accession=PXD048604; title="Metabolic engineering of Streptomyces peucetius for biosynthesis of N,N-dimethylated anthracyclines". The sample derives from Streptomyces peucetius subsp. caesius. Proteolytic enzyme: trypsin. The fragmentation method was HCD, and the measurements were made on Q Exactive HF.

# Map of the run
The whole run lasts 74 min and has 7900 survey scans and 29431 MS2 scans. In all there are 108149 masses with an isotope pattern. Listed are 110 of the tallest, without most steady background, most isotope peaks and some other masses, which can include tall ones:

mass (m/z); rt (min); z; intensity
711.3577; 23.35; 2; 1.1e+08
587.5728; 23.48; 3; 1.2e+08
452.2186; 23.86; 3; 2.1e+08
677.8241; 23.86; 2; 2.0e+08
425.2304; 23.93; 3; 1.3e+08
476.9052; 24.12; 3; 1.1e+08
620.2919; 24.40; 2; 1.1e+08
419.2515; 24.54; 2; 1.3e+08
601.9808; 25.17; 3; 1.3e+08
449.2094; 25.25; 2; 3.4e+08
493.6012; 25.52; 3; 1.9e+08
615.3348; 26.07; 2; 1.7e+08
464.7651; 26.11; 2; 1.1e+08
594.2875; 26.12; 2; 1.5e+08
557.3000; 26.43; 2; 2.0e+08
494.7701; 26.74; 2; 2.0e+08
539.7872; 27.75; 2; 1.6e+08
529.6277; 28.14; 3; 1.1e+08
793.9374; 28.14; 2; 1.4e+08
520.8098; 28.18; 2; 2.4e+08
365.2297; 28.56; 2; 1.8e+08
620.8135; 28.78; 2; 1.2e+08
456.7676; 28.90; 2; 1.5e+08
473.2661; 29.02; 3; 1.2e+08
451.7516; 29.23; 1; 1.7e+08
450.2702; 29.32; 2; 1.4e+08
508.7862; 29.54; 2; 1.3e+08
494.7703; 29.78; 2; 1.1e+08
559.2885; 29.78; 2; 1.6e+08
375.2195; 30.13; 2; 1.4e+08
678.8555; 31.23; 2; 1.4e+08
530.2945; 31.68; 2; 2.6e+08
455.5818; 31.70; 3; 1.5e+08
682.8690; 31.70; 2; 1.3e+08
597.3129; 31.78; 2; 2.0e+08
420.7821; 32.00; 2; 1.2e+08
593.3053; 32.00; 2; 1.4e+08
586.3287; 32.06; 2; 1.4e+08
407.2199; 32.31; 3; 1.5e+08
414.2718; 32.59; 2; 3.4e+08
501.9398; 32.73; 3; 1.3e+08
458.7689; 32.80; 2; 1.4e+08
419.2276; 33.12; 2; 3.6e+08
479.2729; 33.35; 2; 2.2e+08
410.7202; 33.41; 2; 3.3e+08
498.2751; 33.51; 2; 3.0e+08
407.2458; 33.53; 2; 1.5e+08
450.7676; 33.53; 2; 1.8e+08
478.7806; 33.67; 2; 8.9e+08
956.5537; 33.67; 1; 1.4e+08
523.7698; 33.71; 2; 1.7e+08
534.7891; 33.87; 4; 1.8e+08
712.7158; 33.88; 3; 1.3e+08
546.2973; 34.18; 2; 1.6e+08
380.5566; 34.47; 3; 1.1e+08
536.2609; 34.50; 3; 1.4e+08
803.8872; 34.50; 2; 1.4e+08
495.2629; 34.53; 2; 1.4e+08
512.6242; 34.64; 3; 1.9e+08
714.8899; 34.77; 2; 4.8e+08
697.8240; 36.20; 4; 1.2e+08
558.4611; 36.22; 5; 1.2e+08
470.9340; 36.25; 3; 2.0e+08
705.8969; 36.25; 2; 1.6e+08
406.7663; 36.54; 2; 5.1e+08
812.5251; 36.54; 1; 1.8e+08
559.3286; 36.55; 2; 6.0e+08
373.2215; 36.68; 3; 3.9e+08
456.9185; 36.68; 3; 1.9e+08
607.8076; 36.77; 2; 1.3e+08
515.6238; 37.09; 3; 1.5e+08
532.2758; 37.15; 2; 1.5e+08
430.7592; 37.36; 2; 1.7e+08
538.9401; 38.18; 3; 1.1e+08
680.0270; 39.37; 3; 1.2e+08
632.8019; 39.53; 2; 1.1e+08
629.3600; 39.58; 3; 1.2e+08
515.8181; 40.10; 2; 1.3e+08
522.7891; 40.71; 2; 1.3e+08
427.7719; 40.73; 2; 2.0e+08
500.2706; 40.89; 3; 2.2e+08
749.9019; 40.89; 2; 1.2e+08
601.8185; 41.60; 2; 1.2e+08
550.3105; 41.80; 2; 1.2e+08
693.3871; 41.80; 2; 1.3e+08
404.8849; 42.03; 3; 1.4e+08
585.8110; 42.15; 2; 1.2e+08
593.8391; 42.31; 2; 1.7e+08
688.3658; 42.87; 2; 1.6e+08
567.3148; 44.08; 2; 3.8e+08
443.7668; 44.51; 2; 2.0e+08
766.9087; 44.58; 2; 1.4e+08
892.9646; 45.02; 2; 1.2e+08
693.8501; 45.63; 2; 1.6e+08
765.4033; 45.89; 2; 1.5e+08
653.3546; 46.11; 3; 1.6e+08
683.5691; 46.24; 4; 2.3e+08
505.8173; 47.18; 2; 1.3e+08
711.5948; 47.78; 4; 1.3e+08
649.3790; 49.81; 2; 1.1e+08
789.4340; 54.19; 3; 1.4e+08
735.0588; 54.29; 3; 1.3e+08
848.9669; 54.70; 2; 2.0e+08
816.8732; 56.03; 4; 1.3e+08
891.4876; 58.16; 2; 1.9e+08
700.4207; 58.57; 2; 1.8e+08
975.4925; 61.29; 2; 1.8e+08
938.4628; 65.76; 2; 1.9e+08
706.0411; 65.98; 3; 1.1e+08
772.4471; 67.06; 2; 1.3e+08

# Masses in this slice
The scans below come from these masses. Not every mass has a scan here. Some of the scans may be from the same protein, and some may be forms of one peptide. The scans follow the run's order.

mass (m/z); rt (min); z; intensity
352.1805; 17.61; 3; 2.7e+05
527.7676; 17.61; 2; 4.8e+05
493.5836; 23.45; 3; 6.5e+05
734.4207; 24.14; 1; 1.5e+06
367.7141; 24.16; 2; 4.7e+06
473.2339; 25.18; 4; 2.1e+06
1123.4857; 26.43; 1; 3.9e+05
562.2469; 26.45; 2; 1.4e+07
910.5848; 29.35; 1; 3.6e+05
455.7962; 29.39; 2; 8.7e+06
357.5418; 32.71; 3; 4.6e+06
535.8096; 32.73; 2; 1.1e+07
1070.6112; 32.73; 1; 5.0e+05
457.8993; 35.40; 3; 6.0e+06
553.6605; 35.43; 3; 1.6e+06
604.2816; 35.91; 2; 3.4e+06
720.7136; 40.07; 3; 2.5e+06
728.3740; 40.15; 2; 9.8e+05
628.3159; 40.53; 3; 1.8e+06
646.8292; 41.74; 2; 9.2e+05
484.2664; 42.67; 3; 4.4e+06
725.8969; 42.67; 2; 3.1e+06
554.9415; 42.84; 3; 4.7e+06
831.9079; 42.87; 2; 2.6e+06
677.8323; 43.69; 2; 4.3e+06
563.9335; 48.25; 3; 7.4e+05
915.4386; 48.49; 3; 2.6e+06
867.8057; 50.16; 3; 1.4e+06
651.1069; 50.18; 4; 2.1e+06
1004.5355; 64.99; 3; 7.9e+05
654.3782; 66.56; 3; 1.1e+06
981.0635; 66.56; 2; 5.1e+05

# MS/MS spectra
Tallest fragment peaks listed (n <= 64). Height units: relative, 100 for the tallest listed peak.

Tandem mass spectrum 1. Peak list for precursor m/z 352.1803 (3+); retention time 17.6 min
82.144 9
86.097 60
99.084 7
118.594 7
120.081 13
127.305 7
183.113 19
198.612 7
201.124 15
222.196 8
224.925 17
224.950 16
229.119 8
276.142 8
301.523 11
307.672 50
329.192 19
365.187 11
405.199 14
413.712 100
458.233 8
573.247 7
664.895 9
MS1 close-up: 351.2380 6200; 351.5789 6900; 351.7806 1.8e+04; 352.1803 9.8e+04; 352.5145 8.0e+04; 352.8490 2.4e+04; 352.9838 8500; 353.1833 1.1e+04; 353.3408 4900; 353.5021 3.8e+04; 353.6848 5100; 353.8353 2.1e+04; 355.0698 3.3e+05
Candidate: LDPDREPGR - 0.99
Fragment annotation:
86.097 → imm L/I
201.124 → a2
229.119 → b2
276.142 → y7^3
307.672 → y5^2
329.192 → y3
365.187 → y6^2
405.199 → y7-17^2
413.712 → y7^2
458.233 → y4

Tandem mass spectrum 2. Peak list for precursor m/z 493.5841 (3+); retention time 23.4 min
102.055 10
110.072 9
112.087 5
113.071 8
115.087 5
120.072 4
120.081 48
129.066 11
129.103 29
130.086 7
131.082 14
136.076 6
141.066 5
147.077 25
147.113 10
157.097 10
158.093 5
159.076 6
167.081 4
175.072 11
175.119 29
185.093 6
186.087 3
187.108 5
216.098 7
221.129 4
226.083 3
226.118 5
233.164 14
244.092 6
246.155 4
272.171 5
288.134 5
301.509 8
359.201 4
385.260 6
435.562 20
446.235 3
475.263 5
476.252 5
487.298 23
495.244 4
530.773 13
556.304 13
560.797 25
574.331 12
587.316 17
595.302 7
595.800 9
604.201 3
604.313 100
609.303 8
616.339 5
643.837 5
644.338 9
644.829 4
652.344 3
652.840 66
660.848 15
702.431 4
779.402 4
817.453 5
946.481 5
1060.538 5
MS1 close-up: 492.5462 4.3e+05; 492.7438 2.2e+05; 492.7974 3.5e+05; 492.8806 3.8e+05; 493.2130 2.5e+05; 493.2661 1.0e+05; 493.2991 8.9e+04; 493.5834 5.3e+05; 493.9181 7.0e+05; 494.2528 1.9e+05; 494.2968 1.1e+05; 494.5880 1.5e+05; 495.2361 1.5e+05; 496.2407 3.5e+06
Candidate: SSPSGQRYEQLAR - 0.99
Fragment annotation:
102.055 → imm E
112.087 → imm R-17
136.076 → imm Y
147.077 → a2
157.097 → int SP-28
158.093 → y1-17
167.081 → int SP-18
175.072 → b2
175.119 → y1
185.093 → int SP
186.087 → int GQ
246.155 → y2
435.562 → y11^3
487.298 → y4
560.797 → y9^2
595.302 → y10-18^2
595.800 → y10-17^2
604.313 → y10^2
616.339 → y5
643.837 → y11-18^2
652.840 → y11^2
779.402 → y6

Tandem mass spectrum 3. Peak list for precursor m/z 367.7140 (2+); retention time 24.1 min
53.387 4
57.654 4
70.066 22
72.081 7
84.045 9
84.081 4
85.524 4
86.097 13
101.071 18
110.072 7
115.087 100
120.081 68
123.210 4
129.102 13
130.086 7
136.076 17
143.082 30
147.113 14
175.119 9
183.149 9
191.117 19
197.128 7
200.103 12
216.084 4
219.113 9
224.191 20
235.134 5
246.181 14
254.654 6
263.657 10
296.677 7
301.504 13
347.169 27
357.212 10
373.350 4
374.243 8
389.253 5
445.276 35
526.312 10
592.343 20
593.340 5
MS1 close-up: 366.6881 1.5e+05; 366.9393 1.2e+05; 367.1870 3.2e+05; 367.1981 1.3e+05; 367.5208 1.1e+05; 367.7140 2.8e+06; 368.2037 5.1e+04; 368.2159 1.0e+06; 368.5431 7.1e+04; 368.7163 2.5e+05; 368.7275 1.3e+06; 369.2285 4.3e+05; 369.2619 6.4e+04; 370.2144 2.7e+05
Candidate: AAFAQVK - 0.99
Fragment annotation:
72.081 → imm V
84.045 → imm Q-17
84.081 → imm K-17
101.071 → imm Q
115.087 → a2
120.081 → imm F
129.102 → y1-18
130.086 → y1-17
143.082 → b2
147.113 → y1
191.117 → int AF-28
200.103 → int AQ
219.113 → int AF
246.181 → y2
296.677 → y5^2
347.169 → int FAQ
357.212 → y3-17
374.243 → y3
445.276 → y4
592.343 → y5

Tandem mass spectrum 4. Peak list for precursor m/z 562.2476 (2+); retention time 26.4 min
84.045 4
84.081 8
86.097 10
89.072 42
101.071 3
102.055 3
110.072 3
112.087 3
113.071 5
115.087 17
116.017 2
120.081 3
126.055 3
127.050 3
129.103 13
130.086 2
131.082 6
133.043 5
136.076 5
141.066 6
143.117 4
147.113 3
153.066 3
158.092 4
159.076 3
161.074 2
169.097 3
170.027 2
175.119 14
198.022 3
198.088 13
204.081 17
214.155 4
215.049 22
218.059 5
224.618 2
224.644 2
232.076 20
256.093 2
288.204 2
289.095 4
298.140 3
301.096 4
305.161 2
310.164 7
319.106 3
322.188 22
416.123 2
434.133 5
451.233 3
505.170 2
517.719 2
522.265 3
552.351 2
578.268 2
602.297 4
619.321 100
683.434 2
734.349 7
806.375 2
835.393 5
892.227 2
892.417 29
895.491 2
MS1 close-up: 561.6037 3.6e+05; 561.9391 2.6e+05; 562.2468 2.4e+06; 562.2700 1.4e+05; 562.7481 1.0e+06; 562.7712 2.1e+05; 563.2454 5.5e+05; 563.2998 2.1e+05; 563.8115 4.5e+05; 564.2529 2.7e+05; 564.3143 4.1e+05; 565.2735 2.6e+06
Candidate: AC[Carbamidomethyl]GTDPAEFR - 0.99
Fragment annotation:
84.045 → imm E-18
102.055 → imm E
112.087 → imm R-17
120.081 → imm F
131.082 → int GT-28
133.043 → imm C(cam)
141.066 → int GT-18
158.092 → y1-17
159.076 → int GT
169.097 → int PA
175.119 → y1
204.081 → a2
218.059 → int C[Carbamidomethyl]G
232.076 → b2
289.095 → b3
298.140 → int PAE
301.096 → int C[Carbamidomethyl]GT-18
305.161 → y2-17
310.164 → y5^2
319.106 → int C[Carbamidomethyl]GT
322.188 → y2
434.133 → int C[Carbamidomethyl]GTD
451.233 → y3
505.170 → b5
517.719 → y9-18^2
522.265 → y4
602.297 → y5-17
619.321 → y5
734.349 → y6
835.393 → y7
892.417 → y8

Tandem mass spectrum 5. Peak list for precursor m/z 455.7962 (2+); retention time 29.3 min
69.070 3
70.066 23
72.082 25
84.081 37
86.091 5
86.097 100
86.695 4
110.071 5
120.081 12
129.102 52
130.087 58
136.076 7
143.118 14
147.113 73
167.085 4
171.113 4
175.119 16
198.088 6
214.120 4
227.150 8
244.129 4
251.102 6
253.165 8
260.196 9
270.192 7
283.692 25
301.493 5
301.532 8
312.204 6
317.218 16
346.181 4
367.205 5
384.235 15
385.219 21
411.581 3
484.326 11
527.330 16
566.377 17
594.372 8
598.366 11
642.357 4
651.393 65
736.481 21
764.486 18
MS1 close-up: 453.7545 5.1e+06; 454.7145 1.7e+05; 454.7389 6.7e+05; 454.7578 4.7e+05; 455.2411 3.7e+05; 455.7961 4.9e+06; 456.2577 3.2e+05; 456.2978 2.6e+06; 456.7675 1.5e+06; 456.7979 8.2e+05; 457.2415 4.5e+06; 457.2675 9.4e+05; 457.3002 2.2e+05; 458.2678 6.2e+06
Candidate: IRNPIGIK - 0.99
Fragment annotation:
70.066 → imm P
84.081 → imm K-17
86.097 → imm L/I
129.102 → y1-18
130.087 → y1-17
143.118 → int IG-28
147.113 → y1
171.113 → int IG
253.165 → b2-17
260.196 → y2
270.192 → b2
317.218 → y3
367.205 → b3-17
384.235 → b3
566.377 → a5
594.372 → b5
651.393 → b6

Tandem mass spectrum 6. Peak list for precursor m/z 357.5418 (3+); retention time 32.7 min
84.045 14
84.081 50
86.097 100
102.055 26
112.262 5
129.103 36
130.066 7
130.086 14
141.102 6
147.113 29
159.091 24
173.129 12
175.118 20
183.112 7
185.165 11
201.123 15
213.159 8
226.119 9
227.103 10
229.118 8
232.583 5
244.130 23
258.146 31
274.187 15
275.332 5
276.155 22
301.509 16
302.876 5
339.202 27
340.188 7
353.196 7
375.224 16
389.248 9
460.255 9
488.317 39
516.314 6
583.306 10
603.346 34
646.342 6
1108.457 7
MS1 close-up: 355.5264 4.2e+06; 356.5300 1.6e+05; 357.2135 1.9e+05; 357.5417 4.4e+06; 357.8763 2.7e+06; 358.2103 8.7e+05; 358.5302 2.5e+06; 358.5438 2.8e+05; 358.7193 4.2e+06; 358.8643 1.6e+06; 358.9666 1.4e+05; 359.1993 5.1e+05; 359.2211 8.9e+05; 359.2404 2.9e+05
Candidate: DKLPELVEK - 0.99
Fragment annotation:
84.045 → imm E-18
84.081 → imm K-17
86.097 → imm L/I
102.055 → imm E
129.103 → y1-18
130.066 → y2-17^2
130.086 → y1-17
147.113 → y1
185.165 → int LV-28
201.123 → int VE-28
213.159 → int LV
226.119 → b2-18
227.103 → b2-17
229.118 → int VE
244.130 → b2
258.146 → y2-18
276.155 → y2
339.202 → b3-18
340.188 → b3-17
375.224 → y3
488.317 → y4
583.306 → b5

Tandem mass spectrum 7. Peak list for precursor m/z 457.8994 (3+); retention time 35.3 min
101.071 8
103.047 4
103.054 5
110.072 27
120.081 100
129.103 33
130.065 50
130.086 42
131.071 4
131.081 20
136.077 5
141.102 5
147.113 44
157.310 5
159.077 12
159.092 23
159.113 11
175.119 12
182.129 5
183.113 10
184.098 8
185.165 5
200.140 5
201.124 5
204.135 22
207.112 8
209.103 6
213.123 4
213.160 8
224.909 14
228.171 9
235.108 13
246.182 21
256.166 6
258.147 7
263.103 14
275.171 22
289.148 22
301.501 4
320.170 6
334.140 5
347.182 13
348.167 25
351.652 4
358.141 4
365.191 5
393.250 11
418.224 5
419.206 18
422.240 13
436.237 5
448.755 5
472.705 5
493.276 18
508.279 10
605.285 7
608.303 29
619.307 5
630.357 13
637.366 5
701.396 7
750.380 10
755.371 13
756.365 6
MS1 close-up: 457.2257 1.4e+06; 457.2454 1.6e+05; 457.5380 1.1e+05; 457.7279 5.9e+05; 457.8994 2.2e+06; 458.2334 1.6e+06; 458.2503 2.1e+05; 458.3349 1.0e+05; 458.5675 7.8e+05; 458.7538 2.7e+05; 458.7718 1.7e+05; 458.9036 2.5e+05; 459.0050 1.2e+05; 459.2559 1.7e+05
Candidate: QVHAWNQDFVK - 0.99
Fragment annotation:
101.071 → a1
110.072 → imm H
120.081 → imm F
129.103 → y1-18
130.086 → y1-17
147.113 → y1
159.092 → imm W
200.140 → a2
209.103 → int HA
228.171 → y2-18
235.108 → int DF-28
246.182 → y2
263.103 → int DF
347.182 → b3-18
348.167 → b3-17
365.191 → b3
393.250 → y3
418.224 → b4-18
419.206 → b4-17
436.237 → b4
508.279 → y4
605.285 → b5-17
619.307 → y5-17
750.380 → y6

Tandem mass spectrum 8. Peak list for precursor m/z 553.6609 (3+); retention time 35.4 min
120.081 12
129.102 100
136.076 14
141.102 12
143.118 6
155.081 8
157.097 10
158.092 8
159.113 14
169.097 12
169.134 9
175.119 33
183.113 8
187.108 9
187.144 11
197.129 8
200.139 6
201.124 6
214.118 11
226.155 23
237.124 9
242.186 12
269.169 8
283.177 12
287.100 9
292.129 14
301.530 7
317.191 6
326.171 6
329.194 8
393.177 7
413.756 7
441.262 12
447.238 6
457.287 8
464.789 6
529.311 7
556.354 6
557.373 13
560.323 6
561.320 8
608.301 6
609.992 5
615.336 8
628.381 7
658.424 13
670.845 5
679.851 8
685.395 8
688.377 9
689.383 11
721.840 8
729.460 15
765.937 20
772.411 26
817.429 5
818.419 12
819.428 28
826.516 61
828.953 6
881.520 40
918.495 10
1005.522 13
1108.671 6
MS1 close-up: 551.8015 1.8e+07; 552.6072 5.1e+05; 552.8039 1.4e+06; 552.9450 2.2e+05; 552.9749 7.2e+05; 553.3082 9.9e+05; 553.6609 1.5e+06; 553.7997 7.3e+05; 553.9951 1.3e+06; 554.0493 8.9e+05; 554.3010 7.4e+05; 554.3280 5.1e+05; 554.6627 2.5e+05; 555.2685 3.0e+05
Candidate: KSTSFGPKPATGLVLR - 0.99
Fragment annotation:
120.081 → imm F
158.092 → y1-17
175.119 → y1
283.177 → int GPK
292.129 → int SFG
393.177 → int TSFG
413.756 → y8^2
557.373 → y5
608.301 → b6
628.381 → y12^2
658.424 → y6
729.460 → y7
765.937 → y15^2
826.516 → y8
1108.671 → y11
Likely interfering peptide: VGGATYQVPVEVKPGR [z=3] - b2 157.097, b3 214.118, y3 329.194, y4 457.287, y5 556.354, y6 685.395, y8 881.520

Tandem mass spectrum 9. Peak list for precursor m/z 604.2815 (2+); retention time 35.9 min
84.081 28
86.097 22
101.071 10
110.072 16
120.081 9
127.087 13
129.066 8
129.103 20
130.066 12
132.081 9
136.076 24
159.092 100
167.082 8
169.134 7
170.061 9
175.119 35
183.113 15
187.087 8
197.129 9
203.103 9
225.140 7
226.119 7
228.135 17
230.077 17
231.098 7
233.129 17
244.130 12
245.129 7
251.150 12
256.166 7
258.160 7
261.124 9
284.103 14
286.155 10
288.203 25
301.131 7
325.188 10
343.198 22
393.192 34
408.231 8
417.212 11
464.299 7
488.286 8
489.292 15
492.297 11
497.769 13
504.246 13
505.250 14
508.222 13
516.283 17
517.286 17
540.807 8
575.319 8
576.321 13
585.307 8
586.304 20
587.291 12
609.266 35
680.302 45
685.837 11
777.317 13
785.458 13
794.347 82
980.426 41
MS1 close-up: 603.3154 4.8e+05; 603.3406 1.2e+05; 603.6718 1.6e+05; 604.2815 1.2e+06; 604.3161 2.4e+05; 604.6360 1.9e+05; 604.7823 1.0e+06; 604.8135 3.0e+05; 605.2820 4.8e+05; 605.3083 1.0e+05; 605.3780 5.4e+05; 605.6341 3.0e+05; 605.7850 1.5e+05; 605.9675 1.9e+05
Candidate: GAVWNATDMSR - 0.99
Fragment annotation:
101.071 → a2
129.066 → b2
159.092 → imm W
175.119 → y1
228.135 → b3
258.160 → int VW-28
286.155 → int VW
301.131 → int WN
393.192 → y3
508.222 → y4
609.266 → y5
680.302 → y6
777.317 → y7-17
794.347 → y7
980.426 → y8

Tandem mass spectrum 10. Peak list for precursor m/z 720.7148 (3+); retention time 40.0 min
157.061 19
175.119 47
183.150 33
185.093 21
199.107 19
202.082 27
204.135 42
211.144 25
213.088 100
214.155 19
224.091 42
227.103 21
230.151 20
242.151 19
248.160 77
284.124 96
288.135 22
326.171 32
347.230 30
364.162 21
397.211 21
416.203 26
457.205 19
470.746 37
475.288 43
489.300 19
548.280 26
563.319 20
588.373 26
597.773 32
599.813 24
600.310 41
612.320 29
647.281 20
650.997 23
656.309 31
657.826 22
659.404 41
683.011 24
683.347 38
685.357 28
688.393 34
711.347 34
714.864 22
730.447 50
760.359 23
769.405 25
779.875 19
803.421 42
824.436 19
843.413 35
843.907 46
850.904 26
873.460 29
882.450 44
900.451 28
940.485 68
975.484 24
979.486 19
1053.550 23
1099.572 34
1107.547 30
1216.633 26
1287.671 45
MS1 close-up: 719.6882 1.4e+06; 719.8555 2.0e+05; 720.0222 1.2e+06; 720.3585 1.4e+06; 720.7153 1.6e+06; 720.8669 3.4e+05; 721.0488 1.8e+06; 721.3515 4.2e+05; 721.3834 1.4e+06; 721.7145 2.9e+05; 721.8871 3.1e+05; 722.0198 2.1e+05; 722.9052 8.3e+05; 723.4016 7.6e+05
Candidate: IPDAPEHIAYIHDAQAAVTK - 0.90
Fragment annotation:
183.150 → a2
211.144 → b2
230.151 → y2-18
242.151 → int AAV
248.160 → y2
284.124 → int PDA
326.171 → b3
347.230 → y3
364.162 → int PEH
397.211 → b4
470.746 → y9^2
489.300 → y5
548.280 → int PEHIA
599.813 → y11-18^2
600.310 → y11-17^2
612.320 → y17^3
647.281 → int PDAPEH
683.011 → y19^3
683.347 → y19^3+i
688.393 → y7
711.347 → int PEHIAY
760.359 → b7
769.405 → y14^2
803.421 → y8
873.460 → b8
882.450 → y16^2
940.485 → y9
975.484 → y18^2
1053.550 → y10
1107.547 → b10
1216.633 → y11
1287.671 → y12

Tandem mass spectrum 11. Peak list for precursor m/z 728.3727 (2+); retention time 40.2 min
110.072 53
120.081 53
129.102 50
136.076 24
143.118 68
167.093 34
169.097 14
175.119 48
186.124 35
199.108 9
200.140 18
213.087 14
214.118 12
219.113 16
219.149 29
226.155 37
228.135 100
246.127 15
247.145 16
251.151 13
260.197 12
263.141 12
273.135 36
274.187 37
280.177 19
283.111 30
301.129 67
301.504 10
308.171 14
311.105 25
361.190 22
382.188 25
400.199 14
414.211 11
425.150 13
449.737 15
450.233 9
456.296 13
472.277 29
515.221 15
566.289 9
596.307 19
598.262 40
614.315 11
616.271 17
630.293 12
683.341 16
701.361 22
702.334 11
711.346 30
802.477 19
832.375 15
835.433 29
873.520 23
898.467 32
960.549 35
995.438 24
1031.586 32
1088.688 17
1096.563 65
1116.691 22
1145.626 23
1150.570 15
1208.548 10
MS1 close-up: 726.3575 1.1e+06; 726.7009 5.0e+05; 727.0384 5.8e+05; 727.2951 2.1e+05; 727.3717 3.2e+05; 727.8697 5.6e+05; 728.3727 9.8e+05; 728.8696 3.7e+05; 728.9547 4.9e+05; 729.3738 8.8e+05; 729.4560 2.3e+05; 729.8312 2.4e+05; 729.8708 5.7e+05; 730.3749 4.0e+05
Candidate: M[Oxidation]YNASASTLNLVR - 0.90
Fragment annotation:
136.076 → imm Y
175.119 → y1
274.187 → y2
283.111 → a2
311.105 → b2
425.150 → b3
802.477 → y7
873.520 → y8
960.549 → y9
1031.586 → y10
1145.626 → y11
Likely interfering peptide: FVNVYVNDDDVR [z=2] - b2 247.145, b3 361.190, y7 832.375, y8 995.438, y10 1208.548

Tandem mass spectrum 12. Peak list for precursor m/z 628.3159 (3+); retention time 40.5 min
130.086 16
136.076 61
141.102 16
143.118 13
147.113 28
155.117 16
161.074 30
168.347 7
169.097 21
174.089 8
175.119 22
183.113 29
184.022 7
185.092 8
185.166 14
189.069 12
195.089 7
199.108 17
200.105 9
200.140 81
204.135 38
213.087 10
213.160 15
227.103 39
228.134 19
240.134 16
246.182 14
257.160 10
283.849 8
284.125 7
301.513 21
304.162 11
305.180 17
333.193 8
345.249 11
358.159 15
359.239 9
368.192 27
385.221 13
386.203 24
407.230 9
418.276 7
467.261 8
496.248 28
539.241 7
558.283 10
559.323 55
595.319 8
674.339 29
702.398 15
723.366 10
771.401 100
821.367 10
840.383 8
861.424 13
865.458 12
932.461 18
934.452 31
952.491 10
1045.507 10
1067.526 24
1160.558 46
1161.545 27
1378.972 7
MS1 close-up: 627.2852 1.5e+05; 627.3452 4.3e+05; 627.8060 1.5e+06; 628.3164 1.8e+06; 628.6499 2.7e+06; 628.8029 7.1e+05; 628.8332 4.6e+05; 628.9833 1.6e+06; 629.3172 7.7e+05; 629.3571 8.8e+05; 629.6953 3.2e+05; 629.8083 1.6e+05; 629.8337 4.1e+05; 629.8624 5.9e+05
Candidate: NLPAAQQPEYPDAEALR - 0.99
Fragment annotation:
136.076 → imm Y
141.102 → int PA-28
169.097 → int PA
175.119 → y1
185.092 → int PD-28
199.108 → int PE-28
200.140 → a2
213.087 → int PD
227.103 → int PE
228.134 → b2
240.134 → int PAA
284.125 → int PDA
359.239 → y3
368.192 → int PAAQ
386.203 → y7^2
467.261 → b5
496.248 → int PAAQQ
559.323 → y5
595.319 → b6
674.339 → y6
723.366 → b7
771.401 → y7
934.452 → y8
1045.507 → y9-18
1160.558 → y10

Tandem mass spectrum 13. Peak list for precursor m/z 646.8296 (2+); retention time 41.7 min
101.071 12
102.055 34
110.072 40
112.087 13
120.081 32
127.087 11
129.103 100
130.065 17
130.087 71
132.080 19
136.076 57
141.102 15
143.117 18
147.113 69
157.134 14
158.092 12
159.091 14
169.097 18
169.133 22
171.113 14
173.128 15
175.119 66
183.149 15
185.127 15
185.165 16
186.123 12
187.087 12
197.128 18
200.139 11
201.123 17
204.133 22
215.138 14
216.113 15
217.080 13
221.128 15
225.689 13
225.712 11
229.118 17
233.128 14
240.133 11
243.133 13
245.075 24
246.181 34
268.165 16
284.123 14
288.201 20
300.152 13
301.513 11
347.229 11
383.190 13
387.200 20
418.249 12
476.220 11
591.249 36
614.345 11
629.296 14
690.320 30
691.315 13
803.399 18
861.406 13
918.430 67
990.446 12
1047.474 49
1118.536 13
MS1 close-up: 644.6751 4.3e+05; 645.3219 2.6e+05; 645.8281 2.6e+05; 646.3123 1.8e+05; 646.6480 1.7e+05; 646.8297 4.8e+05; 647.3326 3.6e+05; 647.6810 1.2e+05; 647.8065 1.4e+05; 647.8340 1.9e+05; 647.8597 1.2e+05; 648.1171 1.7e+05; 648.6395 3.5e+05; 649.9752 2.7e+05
Candidate: [Carbamidomethyl]-RFDDVLDEVK - 0.55; or RFD[Carbamidomethyl]DVLDEVK - 0.20; or something unlisted - 0.25
Same sequence; the site is what is uncertain.
Fragment annotation for the first candidate:
102.055 → imm E
112.087 → imm R-17
120.081 → imm F
129.103 → y1-18
130.087 → y1-17
147.113 → y1
246.181 → y2
476.220 → b3
591.249 → b4
690.320 → b5
803.399 → b6
918.430 → b7
1047.474 → b8

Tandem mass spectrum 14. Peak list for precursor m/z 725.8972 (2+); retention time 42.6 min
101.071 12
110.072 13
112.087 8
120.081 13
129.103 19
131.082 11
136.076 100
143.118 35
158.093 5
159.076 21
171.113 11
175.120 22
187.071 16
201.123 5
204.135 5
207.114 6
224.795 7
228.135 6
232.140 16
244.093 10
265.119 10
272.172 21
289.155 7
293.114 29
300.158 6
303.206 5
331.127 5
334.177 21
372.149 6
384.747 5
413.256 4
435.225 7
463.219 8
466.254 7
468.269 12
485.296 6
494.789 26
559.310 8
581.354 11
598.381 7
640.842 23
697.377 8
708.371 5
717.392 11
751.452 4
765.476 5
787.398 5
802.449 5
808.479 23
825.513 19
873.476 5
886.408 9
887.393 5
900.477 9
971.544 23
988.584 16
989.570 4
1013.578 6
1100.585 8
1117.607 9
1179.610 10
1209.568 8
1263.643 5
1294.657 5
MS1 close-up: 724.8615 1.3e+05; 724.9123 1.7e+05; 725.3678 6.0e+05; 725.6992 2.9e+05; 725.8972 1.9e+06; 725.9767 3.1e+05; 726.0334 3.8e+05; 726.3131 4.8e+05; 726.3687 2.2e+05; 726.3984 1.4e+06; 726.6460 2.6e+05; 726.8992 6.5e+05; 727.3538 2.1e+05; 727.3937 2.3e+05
Candidate: GIYEYGGILGRPR - 0.99
Fragment annotation:
112.087 → imm R-17
136.076 → imm Y
143.118 → a2
158.093 → y1-17
171.113 → b2
175.120 → y1
228.135 → int GGI
265.119 → int YE-28
272.172 → y2
293.114 → int YE
334.177 → b3
384.747 → y7^2
413.256 → y8^2
435.225 → a4
463.219 → b4
468.269 → y4-17
485.296 → y4
494.789 → y9^2
559.310 → y10^2
581.354 → y5-17
598.381 → y5
640.842 → y11^2
697.377 → y12^2
717.392 → precursor-17^2
751.452 → y7-17
808.479 → y8-17
825.513 → y8
971.544 → y9-17
988.584 → y9
1100.585 → y10-17
1117.607 → y10
1179.610 → b11
1263.643 → y11-17

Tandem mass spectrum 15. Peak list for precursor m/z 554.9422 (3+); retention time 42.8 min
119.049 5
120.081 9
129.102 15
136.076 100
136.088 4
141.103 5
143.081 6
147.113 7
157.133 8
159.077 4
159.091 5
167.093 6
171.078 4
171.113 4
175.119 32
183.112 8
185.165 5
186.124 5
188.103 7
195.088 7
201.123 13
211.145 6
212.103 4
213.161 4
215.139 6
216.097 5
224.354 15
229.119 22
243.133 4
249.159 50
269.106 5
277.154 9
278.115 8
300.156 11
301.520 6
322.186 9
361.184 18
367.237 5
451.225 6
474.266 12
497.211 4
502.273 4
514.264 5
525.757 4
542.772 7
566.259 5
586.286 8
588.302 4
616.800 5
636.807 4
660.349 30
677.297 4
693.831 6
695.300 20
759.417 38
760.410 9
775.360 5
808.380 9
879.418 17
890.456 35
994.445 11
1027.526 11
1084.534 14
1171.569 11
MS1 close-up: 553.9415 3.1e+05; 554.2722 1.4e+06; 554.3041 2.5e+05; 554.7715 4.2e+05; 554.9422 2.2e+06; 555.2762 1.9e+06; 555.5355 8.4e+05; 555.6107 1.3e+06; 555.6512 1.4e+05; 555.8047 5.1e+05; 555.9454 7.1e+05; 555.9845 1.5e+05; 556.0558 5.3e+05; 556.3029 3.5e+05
Candidate: LYNTSGHMVWIGER - 0.99
Fragment annotation:
136.076 → imm Y
159.091 → imm W
167.093 → int GH-28
171.113 → int IG
175.119 → y1
188.103 → int NT-28
195.088 → int GH
216.097 → int NT
249.159 → a2
269.106 → int HM
277.154 → b2
278.115 → int YN
300.156 → int IGE
361.184 → y3
474.266 → y4
514.264 → y8^2
542.772 → y9^2
586.286 → y10^2
636.807 → y11^2
660.349 → y5
693.831 → y12^2
759.417 → y6
775.360 → y13^2
890.456 → y7
1027.526 → y8
1084.534 → y9
1171.569 → y10

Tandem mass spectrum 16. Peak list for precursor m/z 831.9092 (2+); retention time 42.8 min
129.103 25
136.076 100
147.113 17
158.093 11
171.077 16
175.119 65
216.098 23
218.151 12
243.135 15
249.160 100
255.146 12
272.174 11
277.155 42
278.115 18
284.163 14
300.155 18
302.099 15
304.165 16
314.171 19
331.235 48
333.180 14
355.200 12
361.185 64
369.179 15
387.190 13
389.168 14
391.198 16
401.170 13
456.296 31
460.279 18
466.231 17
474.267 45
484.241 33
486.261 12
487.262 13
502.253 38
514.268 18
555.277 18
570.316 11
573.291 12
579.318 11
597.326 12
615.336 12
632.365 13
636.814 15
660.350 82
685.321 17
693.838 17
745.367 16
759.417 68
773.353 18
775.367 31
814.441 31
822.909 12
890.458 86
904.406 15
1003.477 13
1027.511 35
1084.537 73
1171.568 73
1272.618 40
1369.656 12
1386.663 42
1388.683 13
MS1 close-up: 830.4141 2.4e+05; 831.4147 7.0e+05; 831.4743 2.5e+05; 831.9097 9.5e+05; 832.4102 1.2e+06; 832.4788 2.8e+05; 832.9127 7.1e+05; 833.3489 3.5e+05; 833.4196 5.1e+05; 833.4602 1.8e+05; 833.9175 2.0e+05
The same neutral mass as scan 15, in a different charge state and at about the same time. Shared peaks include scan 15's y7, y8, y8^2, y9, y10, y11^2, y12^2 and y13^2.
Candidate: LYNTSGHMVWIGER - 0.99
Fragment annotation:
136.076 → imm Y
158.093 → y1-17
175.119 → y1
216.098 → int NT
249.160 → a2
277.155 → b2
278.115 → int YN
300.155 → int IGE
304.165 → y2
361.185 → y3
387.190 → b7^2
391.198 → b3
474.267 → y4
514.268 → y8^2
636.814 → y11^2
660.350 → y5
685.321 → y12-17^2
693.838 → y12^2
745.367 → a7
759.417 → y6
773.353 → b7
775.367 → y13^2
822.909 → precursor-18^2
890.458 → y7
904.406 → b8
1003.477 → b9
1027.511 → y8
1084.537 → y9
1171.568 → y10
1272.618 → y11
1369.656 → y12-17
1386.663 → y12

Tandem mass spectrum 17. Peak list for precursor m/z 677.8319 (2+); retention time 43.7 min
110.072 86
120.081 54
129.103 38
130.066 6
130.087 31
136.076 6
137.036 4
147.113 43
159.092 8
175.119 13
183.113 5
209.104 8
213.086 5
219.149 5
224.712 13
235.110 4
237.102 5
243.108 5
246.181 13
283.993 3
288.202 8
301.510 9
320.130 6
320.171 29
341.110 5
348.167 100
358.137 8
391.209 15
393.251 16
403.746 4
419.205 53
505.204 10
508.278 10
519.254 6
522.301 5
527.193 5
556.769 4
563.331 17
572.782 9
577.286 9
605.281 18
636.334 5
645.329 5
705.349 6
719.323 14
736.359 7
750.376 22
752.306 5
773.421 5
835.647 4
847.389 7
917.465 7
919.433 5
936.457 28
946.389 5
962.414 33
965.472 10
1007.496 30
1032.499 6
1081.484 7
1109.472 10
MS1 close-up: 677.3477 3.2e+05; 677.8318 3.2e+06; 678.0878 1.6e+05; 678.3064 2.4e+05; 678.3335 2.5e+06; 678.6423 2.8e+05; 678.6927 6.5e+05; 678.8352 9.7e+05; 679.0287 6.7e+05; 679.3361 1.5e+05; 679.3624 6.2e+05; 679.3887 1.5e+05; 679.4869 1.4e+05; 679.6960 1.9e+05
Compared with scan 7, the neutral mass is about 17.03 Da lighter. Shared peaks include that scan's y1, y2, y3, y4 and y6. Shifted by that mass: scan 7's b3 to 348.167, b4 to 419.205.
Candidate: [Gln->pyro-Glu]-QVHAWNQDFVK - 0.99
Fragment annotation:
110.072 → imm H
120.081 → imm F
129.103 → y1-18
130.087 → y1-17
147.113 → y1
159.092 → imm W
183.113 → a2
209.104 → int HA
243.108 → int NQ
246.181 → y2
320.171 → a3
348.167 → b3
358.137 → int NQD
391.209 → a4
393.251 → y3
419.205 → b4
505.204 → int NQDF
508.278 → y4
572.782 → y9^2
577.286 → a5
605.281 → b5
636.334 → y5
719.323 → b6
750.376 → y6
847.389 → b7
919.433 → y7-17
936.457 → y7
962.414 → b8
1007.496 → y8
1081.484 → a9
1109.472 → b9

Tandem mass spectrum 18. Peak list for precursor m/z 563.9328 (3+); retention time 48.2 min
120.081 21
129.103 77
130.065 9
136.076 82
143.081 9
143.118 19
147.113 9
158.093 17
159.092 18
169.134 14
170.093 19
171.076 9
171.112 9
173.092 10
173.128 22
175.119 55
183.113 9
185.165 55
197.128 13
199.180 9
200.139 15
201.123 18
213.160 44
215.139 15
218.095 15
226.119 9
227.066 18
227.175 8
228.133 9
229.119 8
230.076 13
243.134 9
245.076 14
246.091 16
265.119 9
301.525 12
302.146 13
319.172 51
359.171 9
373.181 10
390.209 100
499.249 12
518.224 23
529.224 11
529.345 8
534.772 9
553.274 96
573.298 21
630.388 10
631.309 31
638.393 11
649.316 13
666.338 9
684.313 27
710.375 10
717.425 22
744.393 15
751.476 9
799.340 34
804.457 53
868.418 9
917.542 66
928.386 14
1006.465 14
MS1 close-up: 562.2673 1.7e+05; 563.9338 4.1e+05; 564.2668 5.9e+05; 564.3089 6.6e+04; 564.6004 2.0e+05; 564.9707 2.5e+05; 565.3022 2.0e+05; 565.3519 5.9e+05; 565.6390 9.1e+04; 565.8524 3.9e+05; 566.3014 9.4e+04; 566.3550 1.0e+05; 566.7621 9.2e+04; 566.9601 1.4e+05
Candidate: EYKDLIEDMYAGSR - 0.99
Fragment annotation:
136.076 → imm Y
158.093 → y1-17
175.119 → y1
199.180 → int LI-28
201.123 → int DL-28
215.139 → int IE-28
227.066 → int ED-18
227.175 → int LI
229.119 → int DL
243.134 → int IE
245.076 → int ED
265.119 → a2
302.146 → y3-17
319.172 → y3
373.181 → y4-17
390.209 → y4
518.224 → b4-18
553.274 → y5
631.309 → b5-18
649.316 → b5
684.313 → y6
744.393 → b6-18
799.340 → y7
928.386 → y8
1006.465 → b8

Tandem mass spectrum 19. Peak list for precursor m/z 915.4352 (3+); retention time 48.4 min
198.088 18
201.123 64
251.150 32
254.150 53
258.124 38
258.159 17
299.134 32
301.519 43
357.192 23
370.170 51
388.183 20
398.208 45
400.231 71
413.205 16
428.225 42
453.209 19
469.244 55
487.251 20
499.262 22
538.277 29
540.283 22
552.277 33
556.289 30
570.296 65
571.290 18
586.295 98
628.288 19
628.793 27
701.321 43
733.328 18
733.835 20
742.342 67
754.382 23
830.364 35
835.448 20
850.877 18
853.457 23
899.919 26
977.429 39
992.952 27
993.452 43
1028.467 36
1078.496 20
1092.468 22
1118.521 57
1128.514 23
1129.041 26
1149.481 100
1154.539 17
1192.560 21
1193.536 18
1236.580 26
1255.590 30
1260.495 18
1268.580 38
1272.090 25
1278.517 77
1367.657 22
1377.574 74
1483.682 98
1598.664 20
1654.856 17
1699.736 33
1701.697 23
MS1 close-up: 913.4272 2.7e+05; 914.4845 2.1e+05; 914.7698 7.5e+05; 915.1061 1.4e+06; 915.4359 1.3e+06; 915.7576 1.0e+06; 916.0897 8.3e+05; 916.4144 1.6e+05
Candidate: VTASGATVAWVTDPMHGNTFEAASGHK selected as M+2 - 0.90
Fragment annotation:
201.123 → b2
254.150 → b3-18
357.192 → int VAW
398.208 → b5-18
413.205 → int VTDP
428.225 → y4
469.244 → b6-18
487.251 → b6
499.262 → y5
570.296 → y6
628.288 → y12^2
628.793 → y12^2+i
733.328 → y14-18^2
733.835 → y14-17^2
742.342 → y14^2
899.919 → y17^2
992.952 → y18^2
993.452 → y18^2+i
1028.467 → y19^2
1078.496 → b21-17^2
1118.521 → y11
1128.514 → y21^2
1192.560 → y23^2
1255.590 → y12
1483.682 → y14
1699.736 → y16

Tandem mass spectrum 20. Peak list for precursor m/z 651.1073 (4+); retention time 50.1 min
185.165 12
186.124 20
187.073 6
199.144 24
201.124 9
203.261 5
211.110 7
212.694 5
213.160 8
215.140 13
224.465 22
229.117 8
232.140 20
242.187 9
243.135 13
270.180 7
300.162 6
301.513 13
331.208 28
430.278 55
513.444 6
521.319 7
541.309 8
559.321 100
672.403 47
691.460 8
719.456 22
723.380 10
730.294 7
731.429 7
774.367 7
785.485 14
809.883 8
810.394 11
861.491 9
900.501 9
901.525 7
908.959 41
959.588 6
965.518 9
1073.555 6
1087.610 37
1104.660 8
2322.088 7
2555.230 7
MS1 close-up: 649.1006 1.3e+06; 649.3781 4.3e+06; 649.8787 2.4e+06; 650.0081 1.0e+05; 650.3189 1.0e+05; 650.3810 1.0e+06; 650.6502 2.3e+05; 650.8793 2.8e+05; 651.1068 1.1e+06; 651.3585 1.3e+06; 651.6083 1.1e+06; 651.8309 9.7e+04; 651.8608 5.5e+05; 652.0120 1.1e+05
Candidate: VVAPRPVPAAEKDDGGAADLLEVVGR - 0.90
Fragment annotation:
187.073 → int AD
199.144 → b2
201.124 → int DL-28
215.140 → int LE-28
229.117 → int DL
232.140 → y2
242.187 → a3
243.135 → int LE
270.180 → b3
331.208 → y3
430.278 → y4
541.309 → y5-18
559.321 → y5
672.403 → y6
691.460 → a7
719.456 → b7
723.380 → b14^2
785.485 → y7
900.501 → y8
908.959 → b19^2
965.518 → b20^2
1087.610 → b11

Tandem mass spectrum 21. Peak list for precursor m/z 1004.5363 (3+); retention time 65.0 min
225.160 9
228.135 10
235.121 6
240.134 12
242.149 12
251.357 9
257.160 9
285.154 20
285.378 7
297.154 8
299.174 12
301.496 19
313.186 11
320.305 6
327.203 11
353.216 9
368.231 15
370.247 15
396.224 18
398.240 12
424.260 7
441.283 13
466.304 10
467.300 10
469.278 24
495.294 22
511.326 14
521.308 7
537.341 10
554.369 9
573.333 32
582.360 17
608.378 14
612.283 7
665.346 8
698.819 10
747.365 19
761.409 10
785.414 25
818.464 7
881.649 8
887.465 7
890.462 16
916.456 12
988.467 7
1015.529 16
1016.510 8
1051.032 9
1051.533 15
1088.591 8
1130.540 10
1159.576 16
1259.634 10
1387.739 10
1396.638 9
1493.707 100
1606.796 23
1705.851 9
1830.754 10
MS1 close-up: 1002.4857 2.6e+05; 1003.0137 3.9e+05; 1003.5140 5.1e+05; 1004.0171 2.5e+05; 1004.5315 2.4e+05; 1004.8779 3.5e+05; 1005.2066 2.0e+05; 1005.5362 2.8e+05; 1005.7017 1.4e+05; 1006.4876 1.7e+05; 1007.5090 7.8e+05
Candidate: GVIGALALSEPAAGVVLPHEDVMPDIVADR - 0.90
Fragment annotation:
228.135 → int AGV
235.121 → int PH
240.134 → int PAA
242.149 → int IGA
297.154 → int PAAG
299.174 → int AAGV
313.186 → int GALA
327.203 → b4
370.247 → a5
396.224 → int PAAGV
398.240 → b5
495.294 → int PAAGVV
511.326 → b6
554.369 → a7
573.333 → y5
582.360 → b7
698.819 → y12^2
747.365 → y13^2
785.414 → y7
916.456 → y8
1015.529 → y9
1051.032 → y20^2
1051.533 → y20^2+i
1130.540 → y10
1396.638 → y12
1493.707 → y13
1606.796 → y14
1705.851 → y15

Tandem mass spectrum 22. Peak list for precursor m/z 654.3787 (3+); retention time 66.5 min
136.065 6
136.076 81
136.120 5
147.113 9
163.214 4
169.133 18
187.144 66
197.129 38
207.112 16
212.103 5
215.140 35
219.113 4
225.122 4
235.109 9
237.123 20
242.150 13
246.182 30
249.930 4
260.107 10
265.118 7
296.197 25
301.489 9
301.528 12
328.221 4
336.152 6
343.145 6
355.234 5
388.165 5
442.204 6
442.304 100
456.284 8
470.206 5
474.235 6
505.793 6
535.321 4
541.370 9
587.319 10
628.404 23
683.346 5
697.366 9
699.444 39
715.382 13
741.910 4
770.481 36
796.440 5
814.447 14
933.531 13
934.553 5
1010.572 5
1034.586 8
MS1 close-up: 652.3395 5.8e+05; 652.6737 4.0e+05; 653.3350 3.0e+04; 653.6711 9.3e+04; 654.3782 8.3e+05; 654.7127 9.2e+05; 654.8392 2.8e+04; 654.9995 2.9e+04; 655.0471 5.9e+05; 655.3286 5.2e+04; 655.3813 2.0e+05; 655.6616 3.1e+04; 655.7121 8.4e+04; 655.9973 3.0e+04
Candidate: TLLQMGAVLTYAASVPVVK - 0.99
Fragment annotation:
136.076 → imm Y
147.113 → y1
187.144 → a2
197.129 → b2-18
207.112 → int YA-28
215.140 → b2
235.109 → int YA
237.123 → int TY-28
242.150 → int LQ
246.182 → y2
260.107 → int QM
265.118 → int TY
296.197 → int VPV
328.221 → b3
355.234 → int LLQ
388.165 → int QMGA
442.304 → y4
456.284 → b4
541.370 → y5
587.319 → b5
628.404 → y6
697.366 → b7-18
699.444 → y7
715.382 → b7
770.481 → y8
796.440 → b8-18
814.447 → b8
933.531 → y9
1010.572 → b10-18
1034.586 → y10

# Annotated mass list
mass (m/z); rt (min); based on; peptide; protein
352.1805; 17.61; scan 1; LDPDREPGR; Phospho-2-dehydro-3-deoxyheptonate aldolase (A0ABY6I3V9)
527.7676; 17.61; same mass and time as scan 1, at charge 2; LDPDREPGR; Phospho-2-dehydro-3-deoxyheptonate aldolase (A0ABY6I3V9)
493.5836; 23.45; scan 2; SSPSGQRYEQLAR; Phospho-2-dehydro-3-deoxyheptonate aldolase (A0ABY6I3V9)
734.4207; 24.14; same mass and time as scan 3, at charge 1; AAFAQVK; -
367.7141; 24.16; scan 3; AAFAQVK; -
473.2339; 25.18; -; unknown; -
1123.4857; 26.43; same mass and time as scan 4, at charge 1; AC[Carbamidomethyl]GTDPAEFR; Phospho-2-dehydro-3-deoxyheptonate aldolase (A0ABY6I3V9)
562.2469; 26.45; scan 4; AC[Carbamidomethyl]GTDPAEFR; Phospho-2-dehydro-3-deoxyheptonate aldolase (A0ABY6I3V9)
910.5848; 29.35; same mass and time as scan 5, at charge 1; IRNPIGIK; Phospho-2-dehydro-3-deoxyheptonate aldolase (A0ABY6I3V9)
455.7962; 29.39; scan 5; IRNPIGIK; Phospho-2-dehydro-3-deoxyheptonate aldolase (A0ABY6I3V9)
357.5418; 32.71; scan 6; DKLPELVEK; Phospho-2-dehydro-3-deoxyheptonate aldolase (A0ABY6I3V9)
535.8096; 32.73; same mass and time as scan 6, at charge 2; DKLPELVEK; Phospho-2-dehydro-3-deoxyheptonate aldolase (A0ABY6I3V9)
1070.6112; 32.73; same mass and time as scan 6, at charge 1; DKLPELVEK; Phospho-2-dehydro-3-deoxyheptonate aldolase (A0ABY6I3V9)
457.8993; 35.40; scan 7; QVHAWNQDFVK; Phospho-2-dehydro-3-deoxyheptonate aldolase (A0ABY6I3V9)
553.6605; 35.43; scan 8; KSTSFGPKPATGLVLR; DUF1015 domain-containing protein (A0ABY6I6K4)
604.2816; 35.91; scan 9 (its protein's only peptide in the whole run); GAVWNATDMSR; Uncharacterized protein (A0ABY6IAD1) (rests on one peptide)
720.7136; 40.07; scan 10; IPDAPEHIAYIHDAQAAVTK; DUF1015 domain-containing protein (A0ABY6I6K4)
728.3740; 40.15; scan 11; M[Oxidation]YNASASTLNLVR; Phospho-2-dehydro-3-deoxyheptonate aldolase (A0ABY6I3V9)
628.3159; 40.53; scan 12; NLPAAQQPEYPDAEALR; Phospho-2-dehydro-3-deoxyheptonate aldolase (A0ABY6I3V9)
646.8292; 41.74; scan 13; [Carbamidomethyl]-RFDDVLDEVK (uncertain); Phospho-2-dehydro-3-deoxyheptonate aldolase (A0ABY6I3V9), if the peptide is right
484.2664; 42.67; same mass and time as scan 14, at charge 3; GIYEYGGILGRPR; -
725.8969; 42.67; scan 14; GIYEYGGILGRPR; -
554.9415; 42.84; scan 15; LYNTSGHMVWIGER; Phospho-2-dehydro-3-deoxyheptonate aldolase (A0ABY6I3V9)
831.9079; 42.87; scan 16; LYNTSGHMVWIGER; Phospho-2-dehydro-3-deoxyheptonate aldolase (A0ABY6I3V9)
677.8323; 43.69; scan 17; [Gln->pyro-Glu]-QVHAWNQDFVK; Phospho-2-dehydro-3-deoxyheptonate aldolase (A0ABY6I3V9)
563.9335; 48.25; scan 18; EYKDLIEDMYAGSR; -
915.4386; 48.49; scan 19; VTASGATVAWVTDPMHGNTFEAASGHK selected as M+2; Phospho-2-dehydro-3-deoxyheptonate aldolase (A0ABY6I3V9)
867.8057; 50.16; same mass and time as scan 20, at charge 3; VVAPRPVPAAEKDDGGAADLLEVVGR; -
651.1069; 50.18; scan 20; VVAPRPVPAAEKDDGGAADLLEVVGR; -
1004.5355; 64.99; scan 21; GVIGALALSEPAAGVVLPHEDVMPDIVADR; DUF1015 domain-containing protein (A0ABY6I6K4)
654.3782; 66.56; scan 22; TLLQMGAVLTYAASVPVVK; Phospho-2-dehydro-3-deoxyheptonate aldolase (A0ABY6I3V9)
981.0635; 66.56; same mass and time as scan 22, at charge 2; TLLQMGAVLTYAASVPVVK; Phospho-2-dehydro-3-deoxyheptonate aldolase (A0ABY6I3V9)

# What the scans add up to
- Scans 1, 2, 4, 5, 6, 7, 11, 12, 15, 16, 17, 19 and 22: 11 peptides of Phospho-2-dehydro-3-deoxyheptonate aldolase (OGH68_09270, A0ABY6I3V9). These scans cover residues 17-33, 92-110, 162-174, 186-209, 220-229, 258-271, 286-293, 310-318 and 332-367 of its 450 residues. Scan 13 may belong here too.
- Scans 8, 10 and 21: 3 peptides of DUF1015 domain-containing protein (OGH68_07740, A0ABY6I6K4). These scans cover residues 111-140, 355-374 and 406-421 of its 426 residues.